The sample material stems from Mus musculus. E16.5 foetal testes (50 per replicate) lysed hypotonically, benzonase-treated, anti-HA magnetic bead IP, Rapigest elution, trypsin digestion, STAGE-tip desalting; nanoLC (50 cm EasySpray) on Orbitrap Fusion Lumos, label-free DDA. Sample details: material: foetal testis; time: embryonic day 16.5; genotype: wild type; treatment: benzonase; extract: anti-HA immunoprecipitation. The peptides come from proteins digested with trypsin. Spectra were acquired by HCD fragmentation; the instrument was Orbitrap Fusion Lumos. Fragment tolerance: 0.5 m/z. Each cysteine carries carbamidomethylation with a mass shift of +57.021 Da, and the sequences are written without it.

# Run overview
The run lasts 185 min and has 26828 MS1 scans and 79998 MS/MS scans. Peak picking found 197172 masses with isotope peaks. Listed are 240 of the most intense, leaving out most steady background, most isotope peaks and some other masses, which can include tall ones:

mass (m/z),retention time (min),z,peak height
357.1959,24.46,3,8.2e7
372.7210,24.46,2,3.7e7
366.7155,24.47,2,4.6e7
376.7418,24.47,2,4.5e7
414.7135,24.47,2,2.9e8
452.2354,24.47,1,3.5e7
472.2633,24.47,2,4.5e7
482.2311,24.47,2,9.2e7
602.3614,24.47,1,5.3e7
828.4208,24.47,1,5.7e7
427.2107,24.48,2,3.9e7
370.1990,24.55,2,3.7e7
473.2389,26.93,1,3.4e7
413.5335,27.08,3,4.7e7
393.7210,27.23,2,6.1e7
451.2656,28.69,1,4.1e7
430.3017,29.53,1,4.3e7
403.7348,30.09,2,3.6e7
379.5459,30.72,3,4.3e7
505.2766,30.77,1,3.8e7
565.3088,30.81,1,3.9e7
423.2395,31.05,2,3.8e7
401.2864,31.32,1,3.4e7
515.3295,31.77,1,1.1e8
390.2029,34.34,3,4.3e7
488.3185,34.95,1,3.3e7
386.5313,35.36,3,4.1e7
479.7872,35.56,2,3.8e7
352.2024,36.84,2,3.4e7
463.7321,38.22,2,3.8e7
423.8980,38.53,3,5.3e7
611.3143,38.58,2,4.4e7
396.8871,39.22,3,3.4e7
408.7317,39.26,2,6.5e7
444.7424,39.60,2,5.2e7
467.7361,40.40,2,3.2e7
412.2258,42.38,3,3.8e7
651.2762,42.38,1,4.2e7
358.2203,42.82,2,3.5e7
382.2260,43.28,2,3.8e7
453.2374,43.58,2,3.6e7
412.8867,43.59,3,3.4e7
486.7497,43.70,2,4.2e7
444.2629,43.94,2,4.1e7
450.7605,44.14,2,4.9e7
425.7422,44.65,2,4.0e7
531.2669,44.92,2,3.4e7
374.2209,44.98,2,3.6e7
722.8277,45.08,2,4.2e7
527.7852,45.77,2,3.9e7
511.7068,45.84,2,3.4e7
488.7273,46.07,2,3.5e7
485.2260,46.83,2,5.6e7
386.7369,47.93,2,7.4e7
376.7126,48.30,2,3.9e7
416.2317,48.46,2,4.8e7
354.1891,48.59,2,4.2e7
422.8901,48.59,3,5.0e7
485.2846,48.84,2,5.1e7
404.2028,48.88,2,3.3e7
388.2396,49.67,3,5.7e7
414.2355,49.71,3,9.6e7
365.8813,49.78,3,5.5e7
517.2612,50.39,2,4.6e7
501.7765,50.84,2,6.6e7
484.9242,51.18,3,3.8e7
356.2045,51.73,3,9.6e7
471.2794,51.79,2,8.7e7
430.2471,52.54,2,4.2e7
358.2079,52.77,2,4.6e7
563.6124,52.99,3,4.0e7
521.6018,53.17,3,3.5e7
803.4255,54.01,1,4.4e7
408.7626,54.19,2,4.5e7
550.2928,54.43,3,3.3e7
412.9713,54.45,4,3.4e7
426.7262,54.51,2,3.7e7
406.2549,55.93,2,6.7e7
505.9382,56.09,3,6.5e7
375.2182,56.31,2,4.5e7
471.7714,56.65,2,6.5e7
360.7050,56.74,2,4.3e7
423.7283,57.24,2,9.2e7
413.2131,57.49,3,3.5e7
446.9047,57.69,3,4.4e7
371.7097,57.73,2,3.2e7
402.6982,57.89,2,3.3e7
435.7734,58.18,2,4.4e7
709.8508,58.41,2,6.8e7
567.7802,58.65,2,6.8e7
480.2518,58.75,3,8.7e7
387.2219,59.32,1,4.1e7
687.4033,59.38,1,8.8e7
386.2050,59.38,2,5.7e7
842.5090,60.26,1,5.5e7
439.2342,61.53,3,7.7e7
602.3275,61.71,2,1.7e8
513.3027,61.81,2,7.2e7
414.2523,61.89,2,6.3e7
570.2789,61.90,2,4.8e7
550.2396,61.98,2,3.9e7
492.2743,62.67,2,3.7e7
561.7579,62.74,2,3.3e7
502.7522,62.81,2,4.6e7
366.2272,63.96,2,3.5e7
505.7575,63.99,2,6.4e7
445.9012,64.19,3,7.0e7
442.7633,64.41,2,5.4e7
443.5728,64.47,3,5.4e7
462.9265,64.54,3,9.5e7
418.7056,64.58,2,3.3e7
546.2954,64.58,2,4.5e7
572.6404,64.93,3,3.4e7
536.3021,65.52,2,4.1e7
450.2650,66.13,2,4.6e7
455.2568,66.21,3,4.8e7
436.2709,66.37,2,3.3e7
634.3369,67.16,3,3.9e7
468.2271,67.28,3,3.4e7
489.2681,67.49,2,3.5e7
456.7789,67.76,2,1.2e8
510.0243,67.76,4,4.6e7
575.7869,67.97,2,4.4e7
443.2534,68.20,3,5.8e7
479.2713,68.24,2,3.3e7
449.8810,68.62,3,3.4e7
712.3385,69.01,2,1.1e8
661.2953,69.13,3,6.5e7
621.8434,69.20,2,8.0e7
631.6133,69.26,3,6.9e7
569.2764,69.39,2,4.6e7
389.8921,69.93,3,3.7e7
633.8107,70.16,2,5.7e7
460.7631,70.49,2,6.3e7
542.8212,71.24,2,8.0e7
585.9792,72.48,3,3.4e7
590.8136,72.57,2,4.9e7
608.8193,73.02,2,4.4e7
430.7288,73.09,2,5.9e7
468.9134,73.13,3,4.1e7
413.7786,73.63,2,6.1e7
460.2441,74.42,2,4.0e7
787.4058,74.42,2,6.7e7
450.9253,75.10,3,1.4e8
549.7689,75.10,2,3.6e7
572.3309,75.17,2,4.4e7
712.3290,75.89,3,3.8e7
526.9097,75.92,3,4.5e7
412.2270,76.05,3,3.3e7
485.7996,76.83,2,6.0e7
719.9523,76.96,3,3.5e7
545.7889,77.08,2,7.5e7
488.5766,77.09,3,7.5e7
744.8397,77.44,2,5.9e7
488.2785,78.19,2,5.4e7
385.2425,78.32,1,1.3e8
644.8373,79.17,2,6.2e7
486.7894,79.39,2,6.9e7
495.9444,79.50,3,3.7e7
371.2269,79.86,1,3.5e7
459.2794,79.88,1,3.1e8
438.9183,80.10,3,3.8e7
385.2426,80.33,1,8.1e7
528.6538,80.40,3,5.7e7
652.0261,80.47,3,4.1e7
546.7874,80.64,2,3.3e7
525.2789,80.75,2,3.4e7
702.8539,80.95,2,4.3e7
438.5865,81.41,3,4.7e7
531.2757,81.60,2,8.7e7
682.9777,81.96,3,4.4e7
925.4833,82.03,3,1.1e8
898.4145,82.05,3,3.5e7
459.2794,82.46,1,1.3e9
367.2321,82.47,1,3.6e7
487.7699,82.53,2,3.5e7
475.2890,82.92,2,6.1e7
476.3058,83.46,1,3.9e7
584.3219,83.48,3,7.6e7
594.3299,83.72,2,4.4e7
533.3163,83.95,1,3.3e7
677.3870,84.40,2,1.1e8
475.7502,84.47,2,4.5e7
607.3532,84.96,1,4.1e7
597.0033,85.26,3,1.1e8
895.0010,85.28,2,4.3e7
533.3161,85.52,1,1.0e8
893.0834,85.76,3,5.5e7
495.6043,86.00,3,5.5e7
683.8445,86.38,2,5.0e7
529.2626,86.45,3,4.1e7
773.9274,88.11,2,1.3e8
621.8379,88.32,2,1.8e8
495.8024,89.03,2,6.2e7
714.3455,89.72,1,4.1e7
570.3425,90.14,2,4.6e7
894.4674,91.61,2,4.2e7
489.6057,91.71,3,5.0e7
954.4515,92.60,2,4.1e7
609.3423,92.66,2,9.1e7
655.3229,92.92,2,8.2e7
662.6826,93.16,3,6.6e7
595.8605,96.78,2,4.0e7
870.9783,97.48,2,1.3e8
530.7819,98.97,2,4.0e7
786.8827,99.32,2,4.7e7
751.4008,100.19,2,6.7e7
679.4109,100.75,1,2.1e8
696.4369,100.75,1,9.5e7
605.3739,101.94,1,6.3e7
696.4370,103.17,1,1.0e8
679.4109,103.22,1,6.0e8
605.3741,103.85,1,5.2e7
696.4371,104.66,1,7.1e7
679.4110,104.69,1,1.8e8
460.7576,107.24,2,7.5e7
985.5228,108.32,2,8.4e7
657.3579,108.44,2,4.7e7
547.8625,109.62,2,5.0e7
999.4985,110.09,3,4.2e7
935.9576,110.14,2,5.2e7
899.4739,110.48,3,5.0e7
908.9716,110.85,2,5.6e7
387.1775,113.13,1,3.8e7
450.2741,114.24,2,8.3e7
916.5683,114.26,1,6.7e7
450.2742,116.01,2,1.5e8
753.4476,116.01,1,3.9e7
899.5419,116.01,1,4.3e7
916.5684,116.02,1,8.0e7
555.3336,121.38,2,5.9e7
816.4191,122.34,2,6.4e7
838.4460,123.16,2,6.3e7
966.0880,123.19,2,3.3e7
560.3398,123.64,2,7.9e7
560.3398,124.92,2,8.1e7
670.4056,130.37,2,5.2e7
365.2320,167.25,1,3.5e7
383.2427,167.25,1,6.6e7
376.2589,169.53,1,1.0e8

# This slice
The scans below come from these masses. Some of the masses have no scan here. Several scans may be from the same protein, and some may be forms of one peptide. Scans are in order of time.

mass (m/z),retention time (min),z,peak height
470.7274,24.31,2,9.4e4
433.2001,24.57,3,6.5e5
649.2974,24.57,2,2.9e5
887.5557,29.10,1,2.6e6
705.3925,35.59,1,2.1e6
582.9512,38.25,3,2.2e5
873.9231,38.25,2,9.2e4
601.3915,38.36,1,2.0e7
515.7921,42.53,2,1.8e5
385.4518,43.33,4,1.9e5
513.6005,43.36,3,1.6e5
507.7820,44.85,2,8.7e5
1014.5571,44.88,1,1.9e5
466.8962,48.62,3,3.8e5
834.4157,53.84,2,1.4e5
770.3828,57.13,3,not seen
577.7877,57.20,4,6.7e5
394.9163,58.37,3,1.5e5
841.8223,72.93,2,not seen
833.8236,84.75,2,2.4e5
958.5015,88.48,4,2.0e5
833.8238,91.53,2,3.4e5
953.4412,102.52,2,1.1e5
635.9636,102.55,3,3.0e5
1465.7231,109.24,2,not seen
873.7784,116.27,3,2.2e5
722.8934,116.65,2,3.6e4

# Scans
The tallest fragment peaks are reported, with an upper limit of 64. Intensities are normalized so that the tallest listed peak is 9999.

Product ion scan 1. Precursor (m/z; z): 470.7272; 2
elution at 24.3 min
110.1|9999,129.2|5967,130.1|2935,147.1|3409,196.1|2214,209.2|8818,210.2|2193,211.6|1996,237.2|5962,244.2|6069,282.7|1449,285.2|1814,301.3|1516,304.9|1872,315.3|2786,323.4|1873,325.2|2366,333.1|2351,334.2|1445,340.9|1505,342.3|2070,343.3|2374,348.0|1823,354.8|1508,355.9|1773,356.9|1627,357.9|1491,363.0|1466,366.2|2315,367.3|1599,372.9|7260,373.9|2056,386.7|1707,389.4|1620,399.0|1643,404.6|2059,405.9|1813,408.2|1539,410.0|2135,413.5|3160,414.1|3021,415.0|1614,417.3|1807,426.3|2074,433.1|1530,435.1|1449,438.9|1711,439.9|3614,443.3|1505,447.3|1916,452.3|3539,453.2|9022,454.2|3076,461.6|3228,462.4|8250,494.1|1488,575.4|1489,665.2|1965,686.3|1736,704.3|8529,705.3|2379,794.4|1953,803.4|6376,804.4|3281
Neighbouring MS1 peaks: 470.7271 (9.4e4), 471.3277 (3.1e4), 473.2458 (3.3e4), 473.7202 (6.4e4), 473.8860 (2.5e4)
Suggested sequence: HVEQNGEK
Posterior probability: 99%
Runners-up: n/a
Interpreted peaks: y1-H2O (129.2), y1 (147.1), a2 (209.2), b2 (237.2), y3 or b6 2+ (333.1), b3 (366.2), y4 (447.3), p-H2O 2+ (461.6), b4 (494.1), y5 (575.4), b6 (665.2), y6-H2O (686.3), y6 (704.3), y6 M+1 (705.3), b7 (794.4), y7 (803.4), y7 M+1 (804.4)

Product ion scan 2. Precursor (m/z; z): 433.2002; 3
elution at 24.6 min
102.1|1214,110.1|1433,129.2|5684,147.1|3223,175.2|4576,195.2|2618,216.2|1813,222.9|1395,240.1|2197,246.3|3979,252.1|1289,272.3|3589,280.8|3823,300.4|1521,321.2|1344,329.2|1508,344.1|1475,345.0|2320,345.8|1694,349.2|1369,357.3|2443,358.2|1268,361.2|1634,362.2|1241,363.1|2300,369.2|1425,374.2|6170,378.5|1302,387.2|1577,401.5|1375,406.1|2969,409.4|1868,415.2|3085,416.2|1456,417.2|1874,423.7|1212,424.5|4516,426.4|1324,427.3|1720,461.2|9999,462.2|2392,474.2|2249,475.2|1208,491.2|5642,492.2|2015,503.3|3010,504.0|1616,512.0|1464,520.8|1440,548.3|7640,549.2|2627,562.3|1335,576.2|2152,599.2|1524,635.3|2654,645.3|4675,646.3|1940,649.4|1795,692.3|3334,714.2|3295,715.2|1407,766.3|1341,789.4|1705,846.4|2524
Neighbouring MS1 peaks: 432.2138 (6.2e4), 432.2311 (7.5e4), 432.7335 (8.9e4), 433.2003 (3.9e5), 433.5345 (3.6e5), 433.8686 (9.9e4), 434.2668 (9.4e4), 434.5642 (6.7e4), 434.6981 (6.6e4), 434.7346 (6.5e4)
Suggested sequence: EQGHGPGSSSQAR
Posterior probability: 99%
Runners-up: n/a
Interpreted peaks: a1 (102.1), H immonium (110.1), y1 (175.2), y2 (246.3), y3 (374.2), y9 2+ (423.7), p-H2O 3+ (427.3), y4 (461.2), y4 M+1 (462.2), b5-H2O (491.2), y11 2+ (520.8), y5 (548.3), y5 M+1 (549.2), b12 2+ (562.3), y6 (635.3), y7 (692.3), y8 (789.4), y9 (846.4)

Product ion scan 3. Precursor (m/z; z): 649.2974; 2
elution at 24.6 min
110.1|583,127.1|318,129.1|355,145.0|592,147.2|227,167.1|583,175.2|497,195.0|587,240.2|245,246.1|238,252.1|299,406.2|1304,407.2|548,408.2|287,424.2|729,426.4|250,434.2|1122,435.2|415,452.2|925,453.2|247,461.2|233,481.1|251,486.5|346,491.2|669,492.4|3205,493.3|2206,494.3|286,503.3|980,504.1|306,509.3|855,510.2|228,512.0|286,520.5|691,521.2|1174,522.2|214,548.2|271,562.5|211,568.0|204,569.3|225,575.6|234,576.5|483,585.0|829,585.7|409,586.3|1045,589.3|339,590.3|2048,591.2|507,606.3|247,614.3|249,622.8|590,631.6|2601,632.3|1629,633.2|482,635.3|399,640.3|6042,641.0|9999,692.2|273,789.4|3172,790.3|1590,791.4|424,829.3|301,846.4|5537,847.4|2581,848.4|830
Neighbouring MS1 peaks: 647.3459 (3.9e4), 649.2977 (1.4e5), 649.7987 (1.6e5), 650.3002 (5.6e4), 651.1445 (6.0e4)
The same neutral mass as scan 2, at another charge and at about the same time. The peaks in common include scan 2's y1, y2, y4, y5, y7, y8, y9 and y11 2+.
Suggested sequence: EQGHGPGSSSQAR
Posterior probability: 99%
Runners-up: n/a
Interpreted peaks: H immonium (110.1), y1 (175.2), b2-H2O (240.2), y2 (246.1), a4 (424.2), b4-H2O (434.2), b4 (452.2), b4 M+1 (453.2), y4 (461.2), b5-H2O (491.2), y10 2+ (492.4), b5 (509.3), b5 M+1 (510.2), y11 2+ (521.2), y5 (548.2), y12 2+ (585.0), b6-NH3 (589.3), b6 (606.3), p-H2O 2+ (640.3), y7 (692.2), y8 (789.4), y8 M+1 (790.3), y9 (846.4), y9 M+1 (847.4)

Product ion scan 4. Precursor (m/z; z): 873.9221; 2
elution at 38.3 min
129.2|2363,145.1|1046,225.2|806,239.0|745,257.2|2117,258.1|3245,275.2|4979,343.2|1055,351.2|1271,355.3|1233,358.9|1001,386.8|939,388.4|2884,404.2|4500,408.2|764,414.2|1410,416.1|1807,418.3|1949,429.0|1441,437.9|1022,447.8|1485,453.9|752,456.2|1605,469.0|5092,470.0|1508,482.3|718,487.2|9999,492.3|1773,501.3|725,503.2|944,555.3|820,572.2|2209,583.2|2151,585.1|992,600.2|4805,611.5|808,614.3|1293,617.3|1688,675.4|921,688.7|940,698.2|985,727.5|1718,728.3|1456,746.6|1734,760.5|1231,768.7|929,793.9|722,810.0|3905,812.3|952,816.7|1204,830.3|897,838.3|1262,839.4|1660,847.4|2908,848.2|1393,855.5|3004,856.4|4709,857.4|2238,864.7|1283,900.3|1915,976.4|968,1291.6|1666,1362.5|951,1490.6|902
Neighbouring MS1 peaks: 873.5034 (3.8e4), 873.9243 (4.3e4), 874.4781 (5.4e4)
Suggested sequence: KKGAAWEEPSSGN[+0.9840]GTAR
Posterior probability: 85%
Runners-up: n/a
Interpreted peaks: b2-H2O (239.0), b2 (257.2), y4 (404.2), b5 (456.2), y5-H2O (501.3), a6 (614.3), y16 2+ (810.0), y9-NH3 (830.3), y9 (847.4), p-H2O 2+ (864.7), y10 (976.4), y12 (1291.6), y13 (1362.5), y15 (1490.6)

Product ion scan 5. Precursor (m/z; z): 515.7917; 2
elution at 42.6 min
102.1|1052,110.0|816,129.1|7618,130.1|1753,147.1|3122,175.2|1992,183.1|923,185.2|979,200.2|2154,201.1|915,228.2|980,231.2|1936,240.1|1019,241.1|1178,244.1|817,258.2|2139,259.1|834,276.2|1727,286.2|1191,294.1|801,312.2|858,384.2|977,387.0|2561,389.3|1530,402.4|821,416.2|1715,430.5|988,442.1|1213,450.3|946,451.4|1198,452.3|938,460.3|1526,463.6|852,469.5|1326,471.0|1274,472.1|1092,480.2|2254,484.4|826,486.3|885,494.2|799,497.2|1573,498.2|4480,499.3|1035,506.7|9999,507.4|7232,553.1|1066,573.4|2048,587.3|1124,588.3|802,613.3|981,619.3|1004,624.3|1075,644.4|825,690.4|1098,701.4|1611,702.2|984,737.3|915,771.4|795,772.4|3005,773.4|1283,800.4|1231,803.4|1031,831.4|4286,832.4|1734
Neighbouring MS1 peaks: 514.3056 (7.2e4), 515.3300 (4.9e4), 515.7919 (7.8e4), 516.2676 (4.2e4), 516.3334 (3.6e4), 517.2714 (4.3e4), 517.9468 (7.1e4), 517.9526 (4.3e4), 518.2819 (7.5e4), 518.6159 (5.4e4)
Suggested sequence: EEAKLAIEK
Posterior probability: 99%
Runners-up: n/a
Interpreted peaks: a1 (102.1), y1-H2O (129.1), y1 (147.1), b2-H2O (241.1), y2 (276.2), b3-H2O (312.2), y7 2+ (387.0), y3 (389.3), y8 2+ (451.4), y4 (460.3), p-H2O 2+ (506.7), y5 (573.4), b6-H2O (624.3), y6 (701.4), y7 (772.4), y7 M+1 (773.4)

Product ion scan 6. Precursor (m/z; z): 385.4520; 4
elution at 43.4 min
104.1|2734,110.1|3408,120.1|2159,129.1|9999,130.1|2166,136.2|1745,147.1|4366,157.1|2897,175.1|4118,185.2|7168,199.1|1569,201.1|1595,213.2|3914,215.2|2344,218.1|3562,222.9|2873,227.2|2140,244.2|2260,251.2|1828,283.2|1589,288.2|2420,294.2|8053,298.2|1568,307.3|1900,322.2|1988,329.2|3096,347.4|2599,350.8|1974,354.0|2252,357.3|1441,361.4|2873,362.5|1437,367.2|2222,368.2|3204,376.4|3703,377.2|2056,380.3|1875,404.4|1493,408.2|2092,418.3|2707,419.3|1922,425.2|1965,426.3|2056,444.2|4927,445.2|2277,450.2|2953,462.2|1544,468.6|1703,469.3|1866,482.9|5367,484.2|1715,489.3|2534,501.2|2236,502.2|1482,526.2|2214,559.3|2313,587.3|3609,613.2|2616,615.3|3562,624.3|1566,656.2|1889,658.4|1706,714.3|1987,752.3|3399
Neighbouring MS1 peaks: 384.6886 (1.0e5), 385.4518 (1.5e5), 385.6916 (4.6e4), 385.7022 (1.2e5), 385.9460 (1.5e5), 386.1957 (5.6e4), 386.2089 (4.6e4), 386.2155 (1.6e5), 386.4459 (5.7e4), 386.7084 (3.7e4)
Suggested sequence: IVKVEHEEMPEAK
Posterior probability: 99%
Runners-up: n/a
Interpreted peaks: M immonium (104.1), H immonium (110.1), y1-H2O (129.1), y1 (147.1), a2 (185.2), b2 (213.2), y2 (218.1), y5 2+ (288.2), b6 2+ (354.0), b7 2+ (418.3), y4-H2O (426.3), y4 (444.2), b8 2+ (482.9)

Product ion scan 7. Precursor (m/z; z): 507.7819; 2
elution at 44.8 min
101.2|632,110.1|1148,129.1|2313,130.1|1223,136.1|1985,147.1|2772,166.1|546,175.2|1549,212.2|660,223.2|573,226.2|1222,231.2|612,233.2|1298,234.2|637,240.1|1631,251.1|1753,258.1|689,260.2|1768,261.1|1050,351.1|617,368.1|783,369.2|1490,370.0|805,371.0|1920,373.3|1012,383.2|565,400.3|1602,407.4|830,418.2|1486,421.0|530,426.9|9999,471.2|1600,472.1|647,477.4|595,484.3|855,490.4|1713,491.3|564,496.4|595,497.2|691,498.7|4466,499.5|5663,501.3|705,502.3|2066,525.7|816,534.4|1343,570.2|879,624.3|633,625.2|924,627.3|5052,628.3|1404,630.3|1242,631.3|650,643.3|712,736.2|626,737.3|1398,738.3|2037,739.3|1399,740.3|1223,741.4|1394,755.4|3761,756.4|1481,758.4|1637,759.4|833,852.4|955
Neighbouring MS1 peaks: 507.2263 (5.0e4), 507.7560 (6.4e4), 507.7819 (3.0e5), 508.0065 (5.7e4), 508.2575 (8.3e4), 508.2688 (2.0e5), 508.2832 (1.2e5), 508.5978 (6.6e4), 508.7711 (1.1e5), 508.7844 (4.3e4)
Suggested sequence: QQQEQLLK
Posterior probability: 90%
Runners-up: n/a
Interpreted peaks: a1 (101.2), y1-H2O (129.1), y1 (147.1), b2-NH3 (240.1), y4 2+ (251.1), y2 (260.2), b3-NH3 (368.1), y3 (373.3), y4-NH3 (484.3), b4-H2O (496.4), b4-NH3 (497.2), p-H2O 2+ (498.7), y4 (501.3), b5-H2O (624.3), b5-NH3 (625.2), y5 (630.3), y5 M+1 (631.3), b6-H2O (737.3), b6-NH3 (738.3), y6-NH3 (741.4), b6 (755.4), b6 M+1 (756.4), y6 (758.4), y6 M+1 (759.4)

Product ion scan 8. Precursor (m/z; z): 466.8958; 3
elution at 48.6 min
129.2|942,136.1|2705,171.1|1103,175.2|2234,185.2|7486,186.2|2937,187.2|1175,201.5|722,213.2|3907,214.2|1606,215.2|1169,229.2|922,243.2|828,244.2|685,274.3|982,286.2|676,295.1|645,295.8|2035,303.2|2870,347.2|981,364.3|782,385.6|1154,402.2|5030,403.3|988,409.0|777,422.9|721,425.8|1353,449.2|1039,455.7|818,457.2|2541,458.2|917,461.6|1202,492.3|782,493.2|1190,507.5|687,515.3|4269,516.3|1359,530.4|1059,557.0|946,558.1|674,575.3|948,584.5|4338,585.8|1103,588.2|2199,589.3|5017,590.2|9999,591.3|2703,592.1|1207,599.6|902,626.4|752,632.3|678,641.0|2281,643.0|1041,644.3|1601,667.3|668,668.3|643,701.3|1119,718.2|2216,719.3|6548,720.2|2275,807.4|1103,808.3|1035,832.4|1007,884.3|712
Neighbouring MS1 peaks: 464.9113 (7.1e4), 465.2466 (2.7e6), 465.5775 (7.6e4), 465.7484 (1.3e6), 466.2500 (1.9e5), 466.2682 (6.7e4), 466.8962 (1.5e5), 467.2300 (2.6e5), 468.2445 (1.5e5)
Suggested sequence: NPQHDYELVQR
Posterior probability: 99%
Runners-up: n/a
Interpreted peaks: Y immonium (136.1), y1 (175.2), y2-NH3 (286.2), y2 (303.2), y3 (402.2), y3 M+1 (403.3), a4 (449.2), y4 (515.3), y4 M+1 (516.3), y8 2+ (530.4), y5-H2O (626.4), y10 2+ (643.0), y5 (644.3), y6 (807.4), b7 (884.3)

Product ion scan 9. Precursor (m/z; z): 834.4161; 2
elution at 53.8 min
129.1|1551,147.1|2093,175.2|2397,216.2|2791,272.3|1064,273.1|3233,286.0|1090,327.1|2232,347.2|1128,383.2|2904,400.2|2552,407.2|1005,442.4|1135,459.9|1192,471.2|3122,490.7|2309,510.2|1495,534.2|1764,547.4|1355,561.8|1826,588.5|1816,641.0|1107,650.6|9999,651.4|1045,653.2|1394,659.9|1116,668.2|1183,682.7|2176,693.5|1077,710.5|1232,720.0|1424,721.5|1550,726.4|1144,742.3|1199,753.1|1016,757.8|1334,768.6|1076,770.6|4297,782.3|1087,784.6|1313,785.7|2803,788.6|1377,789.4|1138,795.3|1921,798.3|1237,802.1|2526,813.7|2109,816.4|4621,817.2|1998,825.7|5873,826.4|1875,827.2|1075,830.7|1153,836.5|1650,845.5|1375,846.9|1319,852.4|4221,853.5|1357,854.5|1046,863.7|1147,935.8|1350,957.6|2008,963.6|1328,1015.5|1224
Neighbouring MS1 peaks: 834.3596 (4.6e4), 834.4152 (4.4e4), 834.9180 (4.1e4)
Suggested sequence: [-17.0265]-QQEQRYPQGVAPQR
Posterior probability: 90%
Runners-up: n/a
Interpreted peaks: y1 (175.2), y3-NH3 (383.2), y3 (400.2), y4 (471.2), y11 2+ (650.6), b5 (653.2), b6-H2O (798.3), b6 (816.4), b6 M+1 (817.2), p-H2O 2+ (825.7), y8 (852.4), y8 M+1 (853.5), y9 (1015.5)

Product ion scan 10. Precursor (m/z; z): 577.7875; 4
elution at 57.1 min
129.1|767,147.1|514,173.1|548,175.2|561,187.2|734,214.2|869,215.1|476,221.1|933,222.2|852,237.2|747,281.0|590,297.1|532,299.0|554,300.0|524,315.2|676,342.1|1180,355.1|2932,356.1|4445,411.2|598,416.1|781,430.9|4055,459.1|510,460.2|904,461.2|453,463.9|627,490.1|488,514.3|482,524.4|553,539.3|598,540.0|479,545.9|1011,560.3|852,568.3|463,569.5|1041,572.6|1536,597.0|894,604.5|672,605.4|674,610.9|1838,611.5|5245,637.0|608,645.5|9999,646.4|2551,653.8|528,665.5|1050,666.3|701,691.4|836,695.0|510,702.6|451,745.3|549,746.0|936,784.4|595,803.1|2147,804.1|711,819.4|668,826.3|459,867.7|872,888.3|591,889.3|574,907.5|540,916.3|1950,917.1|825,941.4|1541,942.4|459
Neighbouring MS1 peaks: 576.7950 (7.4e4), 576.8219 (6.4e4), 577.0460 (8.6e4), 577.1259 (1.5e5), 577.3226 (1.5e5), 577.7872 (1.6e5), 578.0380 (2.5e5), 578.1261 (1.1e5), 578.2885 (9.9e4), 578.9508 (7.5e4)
Suggested sequence: VNTYPEDSLPDEEKSSTIKR
Posterior probability: 99%
Runners-up: n/a
Interpreted peaks: y1 (175.2), b2 (214.2), b3-H2O (297.1), b3 (315.2), y11 3+ (430.9), b4-H2O (460.2), y10 2+ (597.0), y5 (604.5), y11 2+ (645.5), y17 3+ (665.5), y6 (691.4), y14 2+ (803.1), y15 2+ (867.7), y16 2+ (916.3)

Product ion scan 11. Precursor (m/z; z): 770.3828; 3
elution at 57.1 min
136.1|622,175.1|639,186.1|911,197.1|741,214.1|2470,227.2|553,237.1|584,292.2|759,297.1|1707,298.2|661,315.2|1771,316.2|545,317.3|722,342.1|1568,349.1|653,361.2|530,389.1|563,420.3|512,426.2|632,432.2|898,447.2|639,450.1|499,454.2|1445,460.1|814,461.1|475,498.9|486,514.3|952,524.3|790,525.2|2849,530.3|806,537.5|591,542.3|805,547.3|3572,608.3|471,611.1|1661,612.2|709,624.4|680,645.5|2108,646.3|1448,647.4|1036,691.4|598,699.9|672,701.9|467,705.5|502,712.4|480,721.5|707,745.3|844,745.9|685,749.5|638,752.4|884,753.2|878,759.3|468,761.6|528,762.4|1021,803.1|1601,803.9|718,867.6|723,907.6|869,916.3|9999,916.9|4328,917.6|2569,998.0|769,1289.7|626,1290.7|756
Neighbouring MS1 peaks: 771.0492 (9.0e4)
Suggested sequence: VNTYPEDSLPDEEKSSTIKR with an M+1 precursor
Posterior probability: 99%
Runners-up: n/a
Interpreted peaks: Y immonium (136.1), y1 (175.1), a2 (186.1), b2-NH3 (197.1), b2 (214.1), b3-H2O (297.1), b3 (315.2), b4-H2O (460.1), a5 (547.3), y16 3+ (611.1), y11 2+ (645.5), y6 (691.4), y12 2+ (701.9), b13 2+ or y13 2+ (745.3), y14 2+ (803.1), y15 2+ (867.6), y16 2+ (916.3), y11 (1289.7)

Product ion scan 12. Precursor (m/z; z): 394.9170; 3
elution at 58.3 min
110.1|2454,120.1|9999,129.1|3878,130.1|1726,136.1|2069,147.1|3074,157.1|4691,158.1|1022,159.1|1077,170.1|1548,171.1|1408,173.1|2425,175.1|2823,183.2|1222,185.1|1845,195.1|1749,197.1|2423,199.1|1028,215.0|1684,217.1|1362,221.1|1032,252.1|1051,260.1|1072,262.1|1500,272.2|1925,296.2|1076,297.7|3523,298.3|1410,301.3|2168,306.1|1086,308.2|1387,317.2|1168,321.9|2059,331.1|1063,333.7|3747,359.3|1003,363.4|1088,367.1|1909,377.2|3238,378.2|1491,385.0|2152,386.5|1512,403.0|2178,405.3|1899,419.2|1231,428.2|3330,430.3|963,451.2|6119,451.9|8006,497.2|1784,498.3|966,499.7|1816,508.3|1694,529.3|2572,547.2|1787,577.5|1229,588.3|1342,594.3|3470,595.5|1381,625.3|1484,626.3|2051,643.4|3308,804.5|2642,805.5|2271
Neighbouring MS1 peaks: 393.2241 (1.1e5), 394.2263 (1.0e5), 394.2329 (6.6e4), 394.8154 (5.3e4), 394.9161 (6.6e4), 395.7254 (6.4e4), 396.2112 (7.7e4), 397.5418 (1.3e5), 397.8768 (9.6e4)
Suggested sequence: AIPPPLPPKPR
Posterior probability: 99%
Runners-up: n/a
Interpreted peaks: a2 or y1-H2O (157.1), y1 (175.1), b2 (185.1), y2 (272.2), y5 2+ (297.7), y9 3+ (333.7), y7 2+ (403.0), y8 2+ (451.2), y4 (497.2), y9 2+ (499.7), y5 (594.3), y5 M+1 (595.5), y7 (804.5)

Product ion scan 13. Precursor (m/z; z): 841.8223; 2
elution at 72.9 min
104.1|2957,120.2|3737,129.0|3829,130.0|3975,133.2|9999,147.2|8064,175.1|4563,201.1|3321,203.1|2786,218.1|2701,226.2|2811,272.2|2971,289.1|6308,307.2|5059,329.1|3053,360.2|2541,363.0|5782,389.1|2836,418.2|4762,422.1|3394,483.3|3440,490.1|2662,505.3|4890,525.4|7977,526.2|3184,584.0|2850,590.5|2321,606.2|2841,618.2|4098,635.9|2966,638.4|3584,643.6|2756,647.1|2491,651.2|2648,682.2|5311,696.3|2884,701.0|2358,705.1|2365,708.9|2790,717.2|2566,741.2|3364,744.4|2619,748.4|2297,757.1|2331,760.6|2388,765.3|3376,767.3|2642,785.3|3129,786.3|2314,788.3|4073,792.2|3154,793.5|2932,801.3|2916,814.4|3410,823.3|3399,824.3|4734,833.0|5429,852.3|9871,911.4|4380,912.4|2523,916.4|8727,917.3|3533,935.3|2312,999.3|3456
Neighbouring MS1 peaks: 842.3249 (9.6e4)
Suggested sequence: MACGAEFSM[+15.9949]LM[+15.9949]DCK
Posterior probability: 98%
Runners-up: n/a
Interpreted peaks: F immonium (120.2), y1 (147.2), a2 (175.1), b2 (203.1), y2 (307.2), y3 (422.1), b7 (767.3), p-H2O 2+ (833.0), y7 (916.4), y7 M+1 (917.3)

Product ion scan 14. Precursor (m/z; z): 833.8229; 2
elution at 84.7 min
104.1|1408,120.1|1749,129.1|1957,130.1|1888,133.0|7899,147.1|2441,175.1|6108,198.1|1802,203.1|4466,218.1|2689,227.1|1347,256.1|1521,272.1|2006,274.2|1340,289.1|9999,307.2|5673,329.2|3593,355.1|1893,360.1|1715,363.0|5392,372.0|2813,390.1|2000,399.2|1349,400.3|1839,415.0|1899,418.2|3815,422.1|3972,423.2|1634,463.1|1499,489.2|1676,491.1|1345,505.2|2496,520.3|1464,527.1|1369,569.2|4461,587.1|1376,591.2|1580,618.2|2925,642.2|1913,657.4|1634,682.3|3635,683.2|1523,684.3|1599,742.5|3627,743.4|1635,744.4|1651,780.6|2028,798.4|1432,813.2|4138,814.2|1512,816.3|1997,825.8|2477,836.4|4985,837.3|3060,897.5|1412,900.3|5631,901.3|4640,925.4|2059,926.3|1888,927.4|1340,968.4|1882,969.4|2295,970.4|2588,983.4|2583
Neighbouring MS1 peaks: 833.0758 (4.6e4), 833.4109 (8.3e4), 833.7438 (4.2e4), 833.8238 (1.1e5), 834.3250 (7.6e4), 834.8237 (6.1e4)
Relative to scan 13, this peptide measures about 16.00 Da lighter. Shared peaks include that scan's b2, y1, y2 and y3. Shifted by that mass: scan 13's y7 to 900.3.
Suggested sequence: MACGAEFSMLM[+15.9949]DCK
Posterior probability: 99%
Runners-up: n/a
Interpreted peaks: F immonium (120.1), y1-H2O (129.1), y1 (147.1), a2 (175.1), b2 (203.1), y2-H2O (289.1), y2 (307.2), b3 (363.0), y3 (422.1), a5 (463.1), b5 (491.1), y4 (569.2), y5 (682.3), y5 M+1 (683.2), y6 (813.2), y6 M+1 (814.2), y7 (900.3)

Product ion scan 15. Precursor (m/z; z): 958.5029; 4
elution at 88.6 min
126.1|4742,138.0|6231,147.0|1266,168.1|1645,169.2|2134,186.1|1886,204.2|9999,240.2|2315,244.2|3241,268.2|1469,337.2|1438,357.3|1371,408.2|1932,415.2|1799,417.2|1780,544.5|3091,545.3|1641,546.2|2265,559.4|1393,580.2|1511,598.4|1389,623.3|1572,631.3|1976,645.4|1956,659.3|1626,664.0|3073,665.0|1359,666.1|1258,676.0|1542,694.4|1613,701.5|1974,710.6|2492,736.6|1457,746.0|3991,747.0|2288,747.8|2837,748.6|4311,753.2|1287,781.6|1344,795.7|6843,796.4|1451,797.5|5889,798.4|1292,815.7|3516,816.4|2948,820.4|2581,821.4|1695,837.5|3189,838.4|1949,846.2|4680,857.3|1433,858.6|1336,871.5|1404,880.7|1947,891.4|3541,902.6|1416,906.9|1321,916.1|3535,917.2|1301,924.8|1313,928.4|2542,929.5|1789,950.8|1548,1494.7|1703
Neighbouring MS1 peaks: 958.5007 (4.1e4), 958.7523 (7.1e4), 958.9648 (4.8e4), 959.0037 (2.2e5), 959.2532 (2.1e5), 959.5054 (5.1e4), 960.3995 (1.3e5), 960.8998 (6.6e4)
Suggested sequence: unassigned

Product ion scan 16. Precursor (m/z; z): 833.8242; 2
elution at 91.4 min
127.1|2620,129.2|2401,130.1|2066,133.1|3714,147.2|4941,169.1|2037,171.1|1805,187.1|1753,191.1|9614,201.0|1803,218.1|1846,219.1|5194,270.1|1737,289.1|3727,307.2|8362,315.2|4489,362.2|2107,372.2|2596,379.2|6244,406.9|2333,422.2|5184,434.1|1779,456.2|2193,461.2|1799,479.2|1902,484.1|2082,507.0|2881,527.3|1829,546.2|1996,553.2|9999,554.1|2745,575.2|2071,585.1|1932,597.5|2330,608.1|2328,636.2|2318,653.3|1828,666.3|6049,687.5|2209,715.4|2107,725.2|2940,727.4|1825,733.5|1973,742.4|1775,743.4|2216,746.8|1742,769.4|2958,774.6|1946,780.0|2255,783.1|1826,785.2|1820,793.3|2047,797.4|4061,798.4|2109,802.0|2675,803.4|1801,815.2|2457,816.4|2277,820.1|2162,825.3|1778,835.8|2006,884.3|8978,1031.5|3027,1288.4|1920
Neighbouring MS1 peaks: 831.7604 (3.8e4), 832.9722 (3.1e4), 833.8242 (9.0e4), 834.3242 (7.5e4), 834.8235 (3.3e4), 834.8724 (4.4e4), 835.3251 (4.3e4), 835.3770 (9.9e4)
The same precursor as scan 14, but 7 min later. A modification may sit on another residue here, which would move the fragments between the two sites. Shared peaks include scan 14's y1, y2 and y3.
Suggested sequence: M[+15.9949]ACGAEFSMLMDCK
Posterior probability: 99%
Runners-up: n/a
Interpreted peaks: y1-H2O (129.2), y1 (147.2), a2 (191.1), b2 (219.1), y2-H2O (289.1), y2 (307.2), b3 (379.2), y3 (422.2), a5 (479.2), y4 (553.2), y4 M+1 (554.1), b6 (636.2), y5 (666.3), y6 (797.4), y6 M+1 (798.4), y7 (884.3), y8 (1031.5)

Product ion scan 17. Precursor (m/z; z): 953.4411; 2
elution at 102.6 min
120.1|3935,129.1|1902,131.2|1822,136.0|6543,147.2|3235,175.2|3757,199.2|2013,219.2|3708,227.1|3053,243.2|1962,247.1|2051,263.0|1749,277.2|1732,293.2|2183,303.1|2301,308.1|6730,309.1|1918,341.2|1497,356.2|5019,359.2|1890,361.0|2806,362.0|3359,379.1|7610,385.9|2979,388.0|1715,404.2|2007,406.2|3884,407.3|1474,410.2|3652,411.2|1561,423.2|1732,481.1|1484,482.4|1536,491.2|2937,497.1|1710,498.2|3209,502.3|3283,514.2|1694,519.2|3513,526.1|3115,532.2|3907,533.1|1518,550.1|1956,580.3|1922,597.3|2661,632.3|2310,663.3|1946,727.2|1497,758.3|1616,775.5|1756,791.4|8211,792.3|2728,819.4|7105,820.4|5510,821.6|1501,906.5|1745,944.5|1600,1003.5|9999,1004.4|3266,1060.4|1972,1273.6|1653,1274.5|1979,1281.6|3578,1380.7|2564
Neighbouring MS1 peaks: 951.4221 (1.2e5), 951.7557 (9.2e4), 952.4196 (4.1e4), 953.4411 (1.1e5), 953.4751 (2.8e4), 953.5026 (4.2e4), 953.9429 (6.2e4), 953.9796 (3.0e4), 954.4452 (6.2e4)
Suggested sequence: SGYAFVDYPDQNW[+3.9949]AIR
Posterior probability: 90%
Runners-up: n/a
Interpreted peaks: F immonium (120.1), Y immonium (136.0), y1 (175.2), b3 (308.1), y3-H2O (341.2), y3 (359.2), b4-H2O (361.0), b4 (379.1), a5 (498.2), y8 2+ (502.3), b5 (526.1), a6 (597.3), y10-H2O 2+ (632.3), y5 (663.3), y6 (791.4), y6 M+1 (792.3), y7 (906.5), p-H2O 2+ (944.5), y8 (1003.5), y8 M+1 (1004.4), y10 (1281.6), y11 (1380.7)

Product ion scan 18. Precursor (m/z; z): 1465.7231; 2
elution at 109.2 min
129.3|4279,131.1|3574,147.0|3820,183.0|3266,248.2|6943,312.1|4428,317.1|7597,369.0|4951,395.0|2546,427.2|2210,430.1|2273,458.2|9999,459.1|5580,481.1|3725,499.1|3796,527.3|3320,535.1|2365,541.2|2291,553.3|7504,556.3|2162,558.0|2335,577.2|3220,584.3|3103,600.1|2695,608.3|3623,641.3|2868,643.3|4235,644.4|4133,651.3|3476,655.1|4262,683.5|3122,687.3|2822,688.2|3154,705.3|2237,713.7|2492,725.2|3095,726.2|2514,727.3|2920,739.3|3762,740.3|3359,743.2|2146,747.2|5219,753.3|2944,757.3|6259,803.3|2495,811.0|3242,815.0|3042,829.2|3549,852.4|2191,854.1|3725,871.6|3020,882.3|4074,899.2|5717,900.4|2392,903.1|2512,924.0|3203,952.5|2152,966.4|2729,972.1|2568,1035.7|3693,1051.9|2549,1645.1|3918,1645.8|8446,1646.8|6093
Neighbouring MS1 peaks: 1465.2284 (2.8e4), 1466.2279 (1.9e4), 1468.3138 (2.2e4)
Suggested sequence: MGQLGLGNQTDAVPSPAQ[+0.9840]IMYNGQPITK
Posterior probability: 30%
Runners-up: MGQLGLGN[+0.9840]QTDAVPSPAQIMYNGQPITK 30%; MGQLGLGNQ[+0.9840]TDAVPSPAQIMYNGQPITK 20%
Interpreted peaks (first sequence): y1 (147.0), y2 (248.2), b3 (317.1), b4 (430.1), y4 (458.2), b6 (600.1), y6 (643.3), a8 (743.2), b8-H2O (753.3), y7 (757.3), b9-NH3 (882.3), b9 (899.2), y18 2+ (966.4), y15 (1645.8), y15 M+1 (1646.8)

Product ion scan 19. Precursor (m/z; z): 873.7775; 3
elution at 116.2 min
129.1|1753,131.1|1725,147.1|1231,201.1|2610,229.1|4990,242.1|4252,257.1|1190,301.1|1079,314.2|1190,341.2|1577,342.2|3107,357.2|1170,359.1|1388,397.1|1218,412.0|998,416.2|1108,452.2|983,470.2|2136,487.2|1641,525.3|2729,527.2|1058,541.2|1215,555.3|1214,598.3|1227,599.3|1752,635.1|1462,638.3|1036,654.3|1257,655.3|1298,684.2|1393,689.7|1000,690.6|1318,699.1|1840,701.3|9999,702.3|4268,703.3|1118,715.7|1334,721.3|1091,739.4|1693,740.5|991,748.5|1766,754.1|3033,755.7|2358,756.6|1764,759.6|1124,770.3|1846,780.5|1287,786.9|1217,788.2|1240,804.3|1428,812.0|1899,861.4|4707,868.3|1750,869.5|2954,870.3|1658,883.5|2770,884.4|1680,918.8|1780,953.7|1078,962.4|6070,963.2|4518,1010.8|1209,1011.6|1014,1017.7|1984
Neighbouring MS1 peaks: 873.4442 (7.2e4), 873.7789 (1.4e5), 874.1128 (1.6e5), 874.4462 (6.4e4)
Suggested sequence: NGGGGGGSGLHCAGNGGGGGGGPRVVRIVK with an M+1 precursor
Posterior probability: 90%
Runners-up: n/a
Interpreted peaks: y1-H2O (129.1), y1 (147.1), a3 (201.1), b3 (229.1), y3-H2O (341.2), y3 (359.1), b8-NH3 (527.2), b27 3+ (754.1), y18 2+ (804.3), y7 (869.5), y7 M+1 (870.3)

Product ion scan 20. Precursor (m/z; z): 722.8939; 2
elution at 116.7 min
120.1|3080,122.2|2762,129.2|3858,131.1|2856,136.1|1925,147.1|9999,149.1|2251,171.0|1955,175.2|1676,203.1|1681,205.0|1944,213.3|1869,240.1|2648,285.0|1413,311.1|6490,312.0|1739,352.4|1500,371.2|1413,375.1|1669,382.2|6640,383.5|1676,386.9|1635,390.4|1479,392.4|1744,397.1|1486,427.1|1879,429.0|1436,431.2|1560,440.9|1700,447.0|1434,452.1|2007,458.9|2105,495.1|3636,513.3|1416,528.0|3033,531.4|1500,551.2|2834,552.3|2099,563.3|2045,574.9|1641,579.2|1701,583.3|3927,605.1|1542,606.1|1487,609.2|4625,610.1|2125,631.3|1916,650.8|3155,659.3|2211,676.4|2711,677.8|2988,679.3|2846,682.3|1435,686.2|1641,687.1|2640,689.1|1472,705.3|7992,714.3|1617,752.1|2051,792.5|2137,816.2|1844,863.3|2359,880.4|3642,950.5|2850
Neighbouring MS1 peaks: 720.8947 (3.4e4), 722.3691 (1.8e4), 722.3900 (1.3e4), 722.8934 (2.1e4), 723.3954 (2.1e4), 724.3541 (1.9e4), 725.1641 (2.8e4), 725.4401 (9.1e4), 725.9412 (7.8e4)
Suggested sequence: [-17.0265]-QQAALSALQYIQK
Posterior probability: 99%
Runners-up: n/a
Interpreted peaks: y1-H2O (129.2), Y immonium (136.1), y1 (147.1), b2 (240.1), b3 (311.1), y3-NH3 (371.2), b4 (382.2), b5 (495.1), y4 (551.2), y5 (679.3), y6 (792.5), y7 (863.3), y8 (950.5)

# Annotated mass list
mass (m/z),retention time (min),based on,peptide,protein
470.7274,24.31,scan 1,HVEQNGEK,Snx27
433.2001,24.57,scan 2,EQGHGPGSSSQAR,Igf2bp2
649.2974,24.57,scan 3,EQGHGPGSSSQAR,Igf2bp2
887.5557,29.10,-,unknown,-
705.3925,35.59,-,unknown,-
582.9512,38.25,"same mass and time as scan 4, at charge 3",KKGAAWEEPSSGN[+0.9840]GTAR,Rcc2
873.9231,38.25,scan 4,KKGAAWEEPSSGN[+0.9840]GTAR,Rcc2
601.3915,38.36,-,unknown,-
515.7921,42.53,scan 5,EEAKLAIEK,Igf2bp2
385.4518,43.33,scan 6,IVKVEHEEMPEAK,Protein Njmu-R1 (Q9CYI0)
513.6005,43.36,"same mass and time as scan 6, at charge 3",IVKVEHEEMPEAK,Protein Njmu-R1 (Q9CYI0)
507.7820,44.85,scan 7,QQQEQLLK,-
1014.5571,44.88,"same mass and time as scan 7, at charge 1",QQQEQLLK,-
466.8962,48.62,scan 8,NPQHDYELVQR,Map4k5
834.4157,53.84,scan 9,[-17.0265]-QQEQRYPQGVAPQR,Igf2bp2
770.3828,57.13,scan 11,VNTYPEDSLPDEEKSSTIKR with an M+1 precursor,Map4k5
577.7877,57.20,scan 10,VNTYPEDSLPDEEKSSTIKR,Map4k5
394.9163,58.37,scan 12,AIPPPLPPKPR,Map4k5
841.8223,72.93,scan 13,MACGAEFSM[+15.9949]LM[+15.9949]DCK,Rcc2
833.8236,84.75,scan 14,MACGAEFSMLM[+15.9949]DCK,Rcc2
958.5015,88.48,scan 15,unknown,-
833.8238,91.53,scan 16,M[+15.9949]ACGAEFSMLMDCK,Rcc2
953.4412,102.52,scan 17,SGYAFVDYPDQNW[+3.9949]AIR,Igf2bp2
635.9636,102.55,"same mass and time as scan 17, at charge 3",SGYAFVDYPDQNW[+3.9949]AIR,Igf2bp2
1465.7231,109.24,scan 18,MGQLGLGNQTDAVPSPAQ[+0.9840]IMYNGQPITK (only a guess),"Rcc2, if the peptide is right"
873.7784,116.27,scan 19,NGGGGGGSGLHCAGNGGGGGGGPRVVRIVK with an M+1 precursor,Snx27
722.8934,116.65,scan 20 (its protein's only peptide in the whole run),[-17.0265]-QQAALSALQYIQK,Adad2 (rests on one peptide)

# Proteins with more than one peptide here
- Scans 1 and 19: 2 peptides of Sorting nexin-27 (Snx27, Q3UHD6). These scans cover residues 17-46 and 170-177 of its 539 residues.
- Scans 2, 3, 5, 9 and 17: 4 peptides of Insulin-like growth factor 2 mRNA-binding protein 2 (Igf2bp2, Q5SF07). These scans cover residues 38-53, 131-139, 171-183 and 577-590 of its 592 residues.
- Scans 4, 13, 14 and 16: 2 peptides of Protein RCC2 (Rcc2, Q8BK67). These scans cover residues 4-20 and 257-270 of its 520 residues. Scan 18 may belong here too.
- Scans 8, 10, 11 and 12: 3 peptides of Mitogen-activated protein kinase kinase kinase kinase 5 (Map4k5, Q8BPM2). These scans cover residues 15-25 and 387-417 of its 847 residues.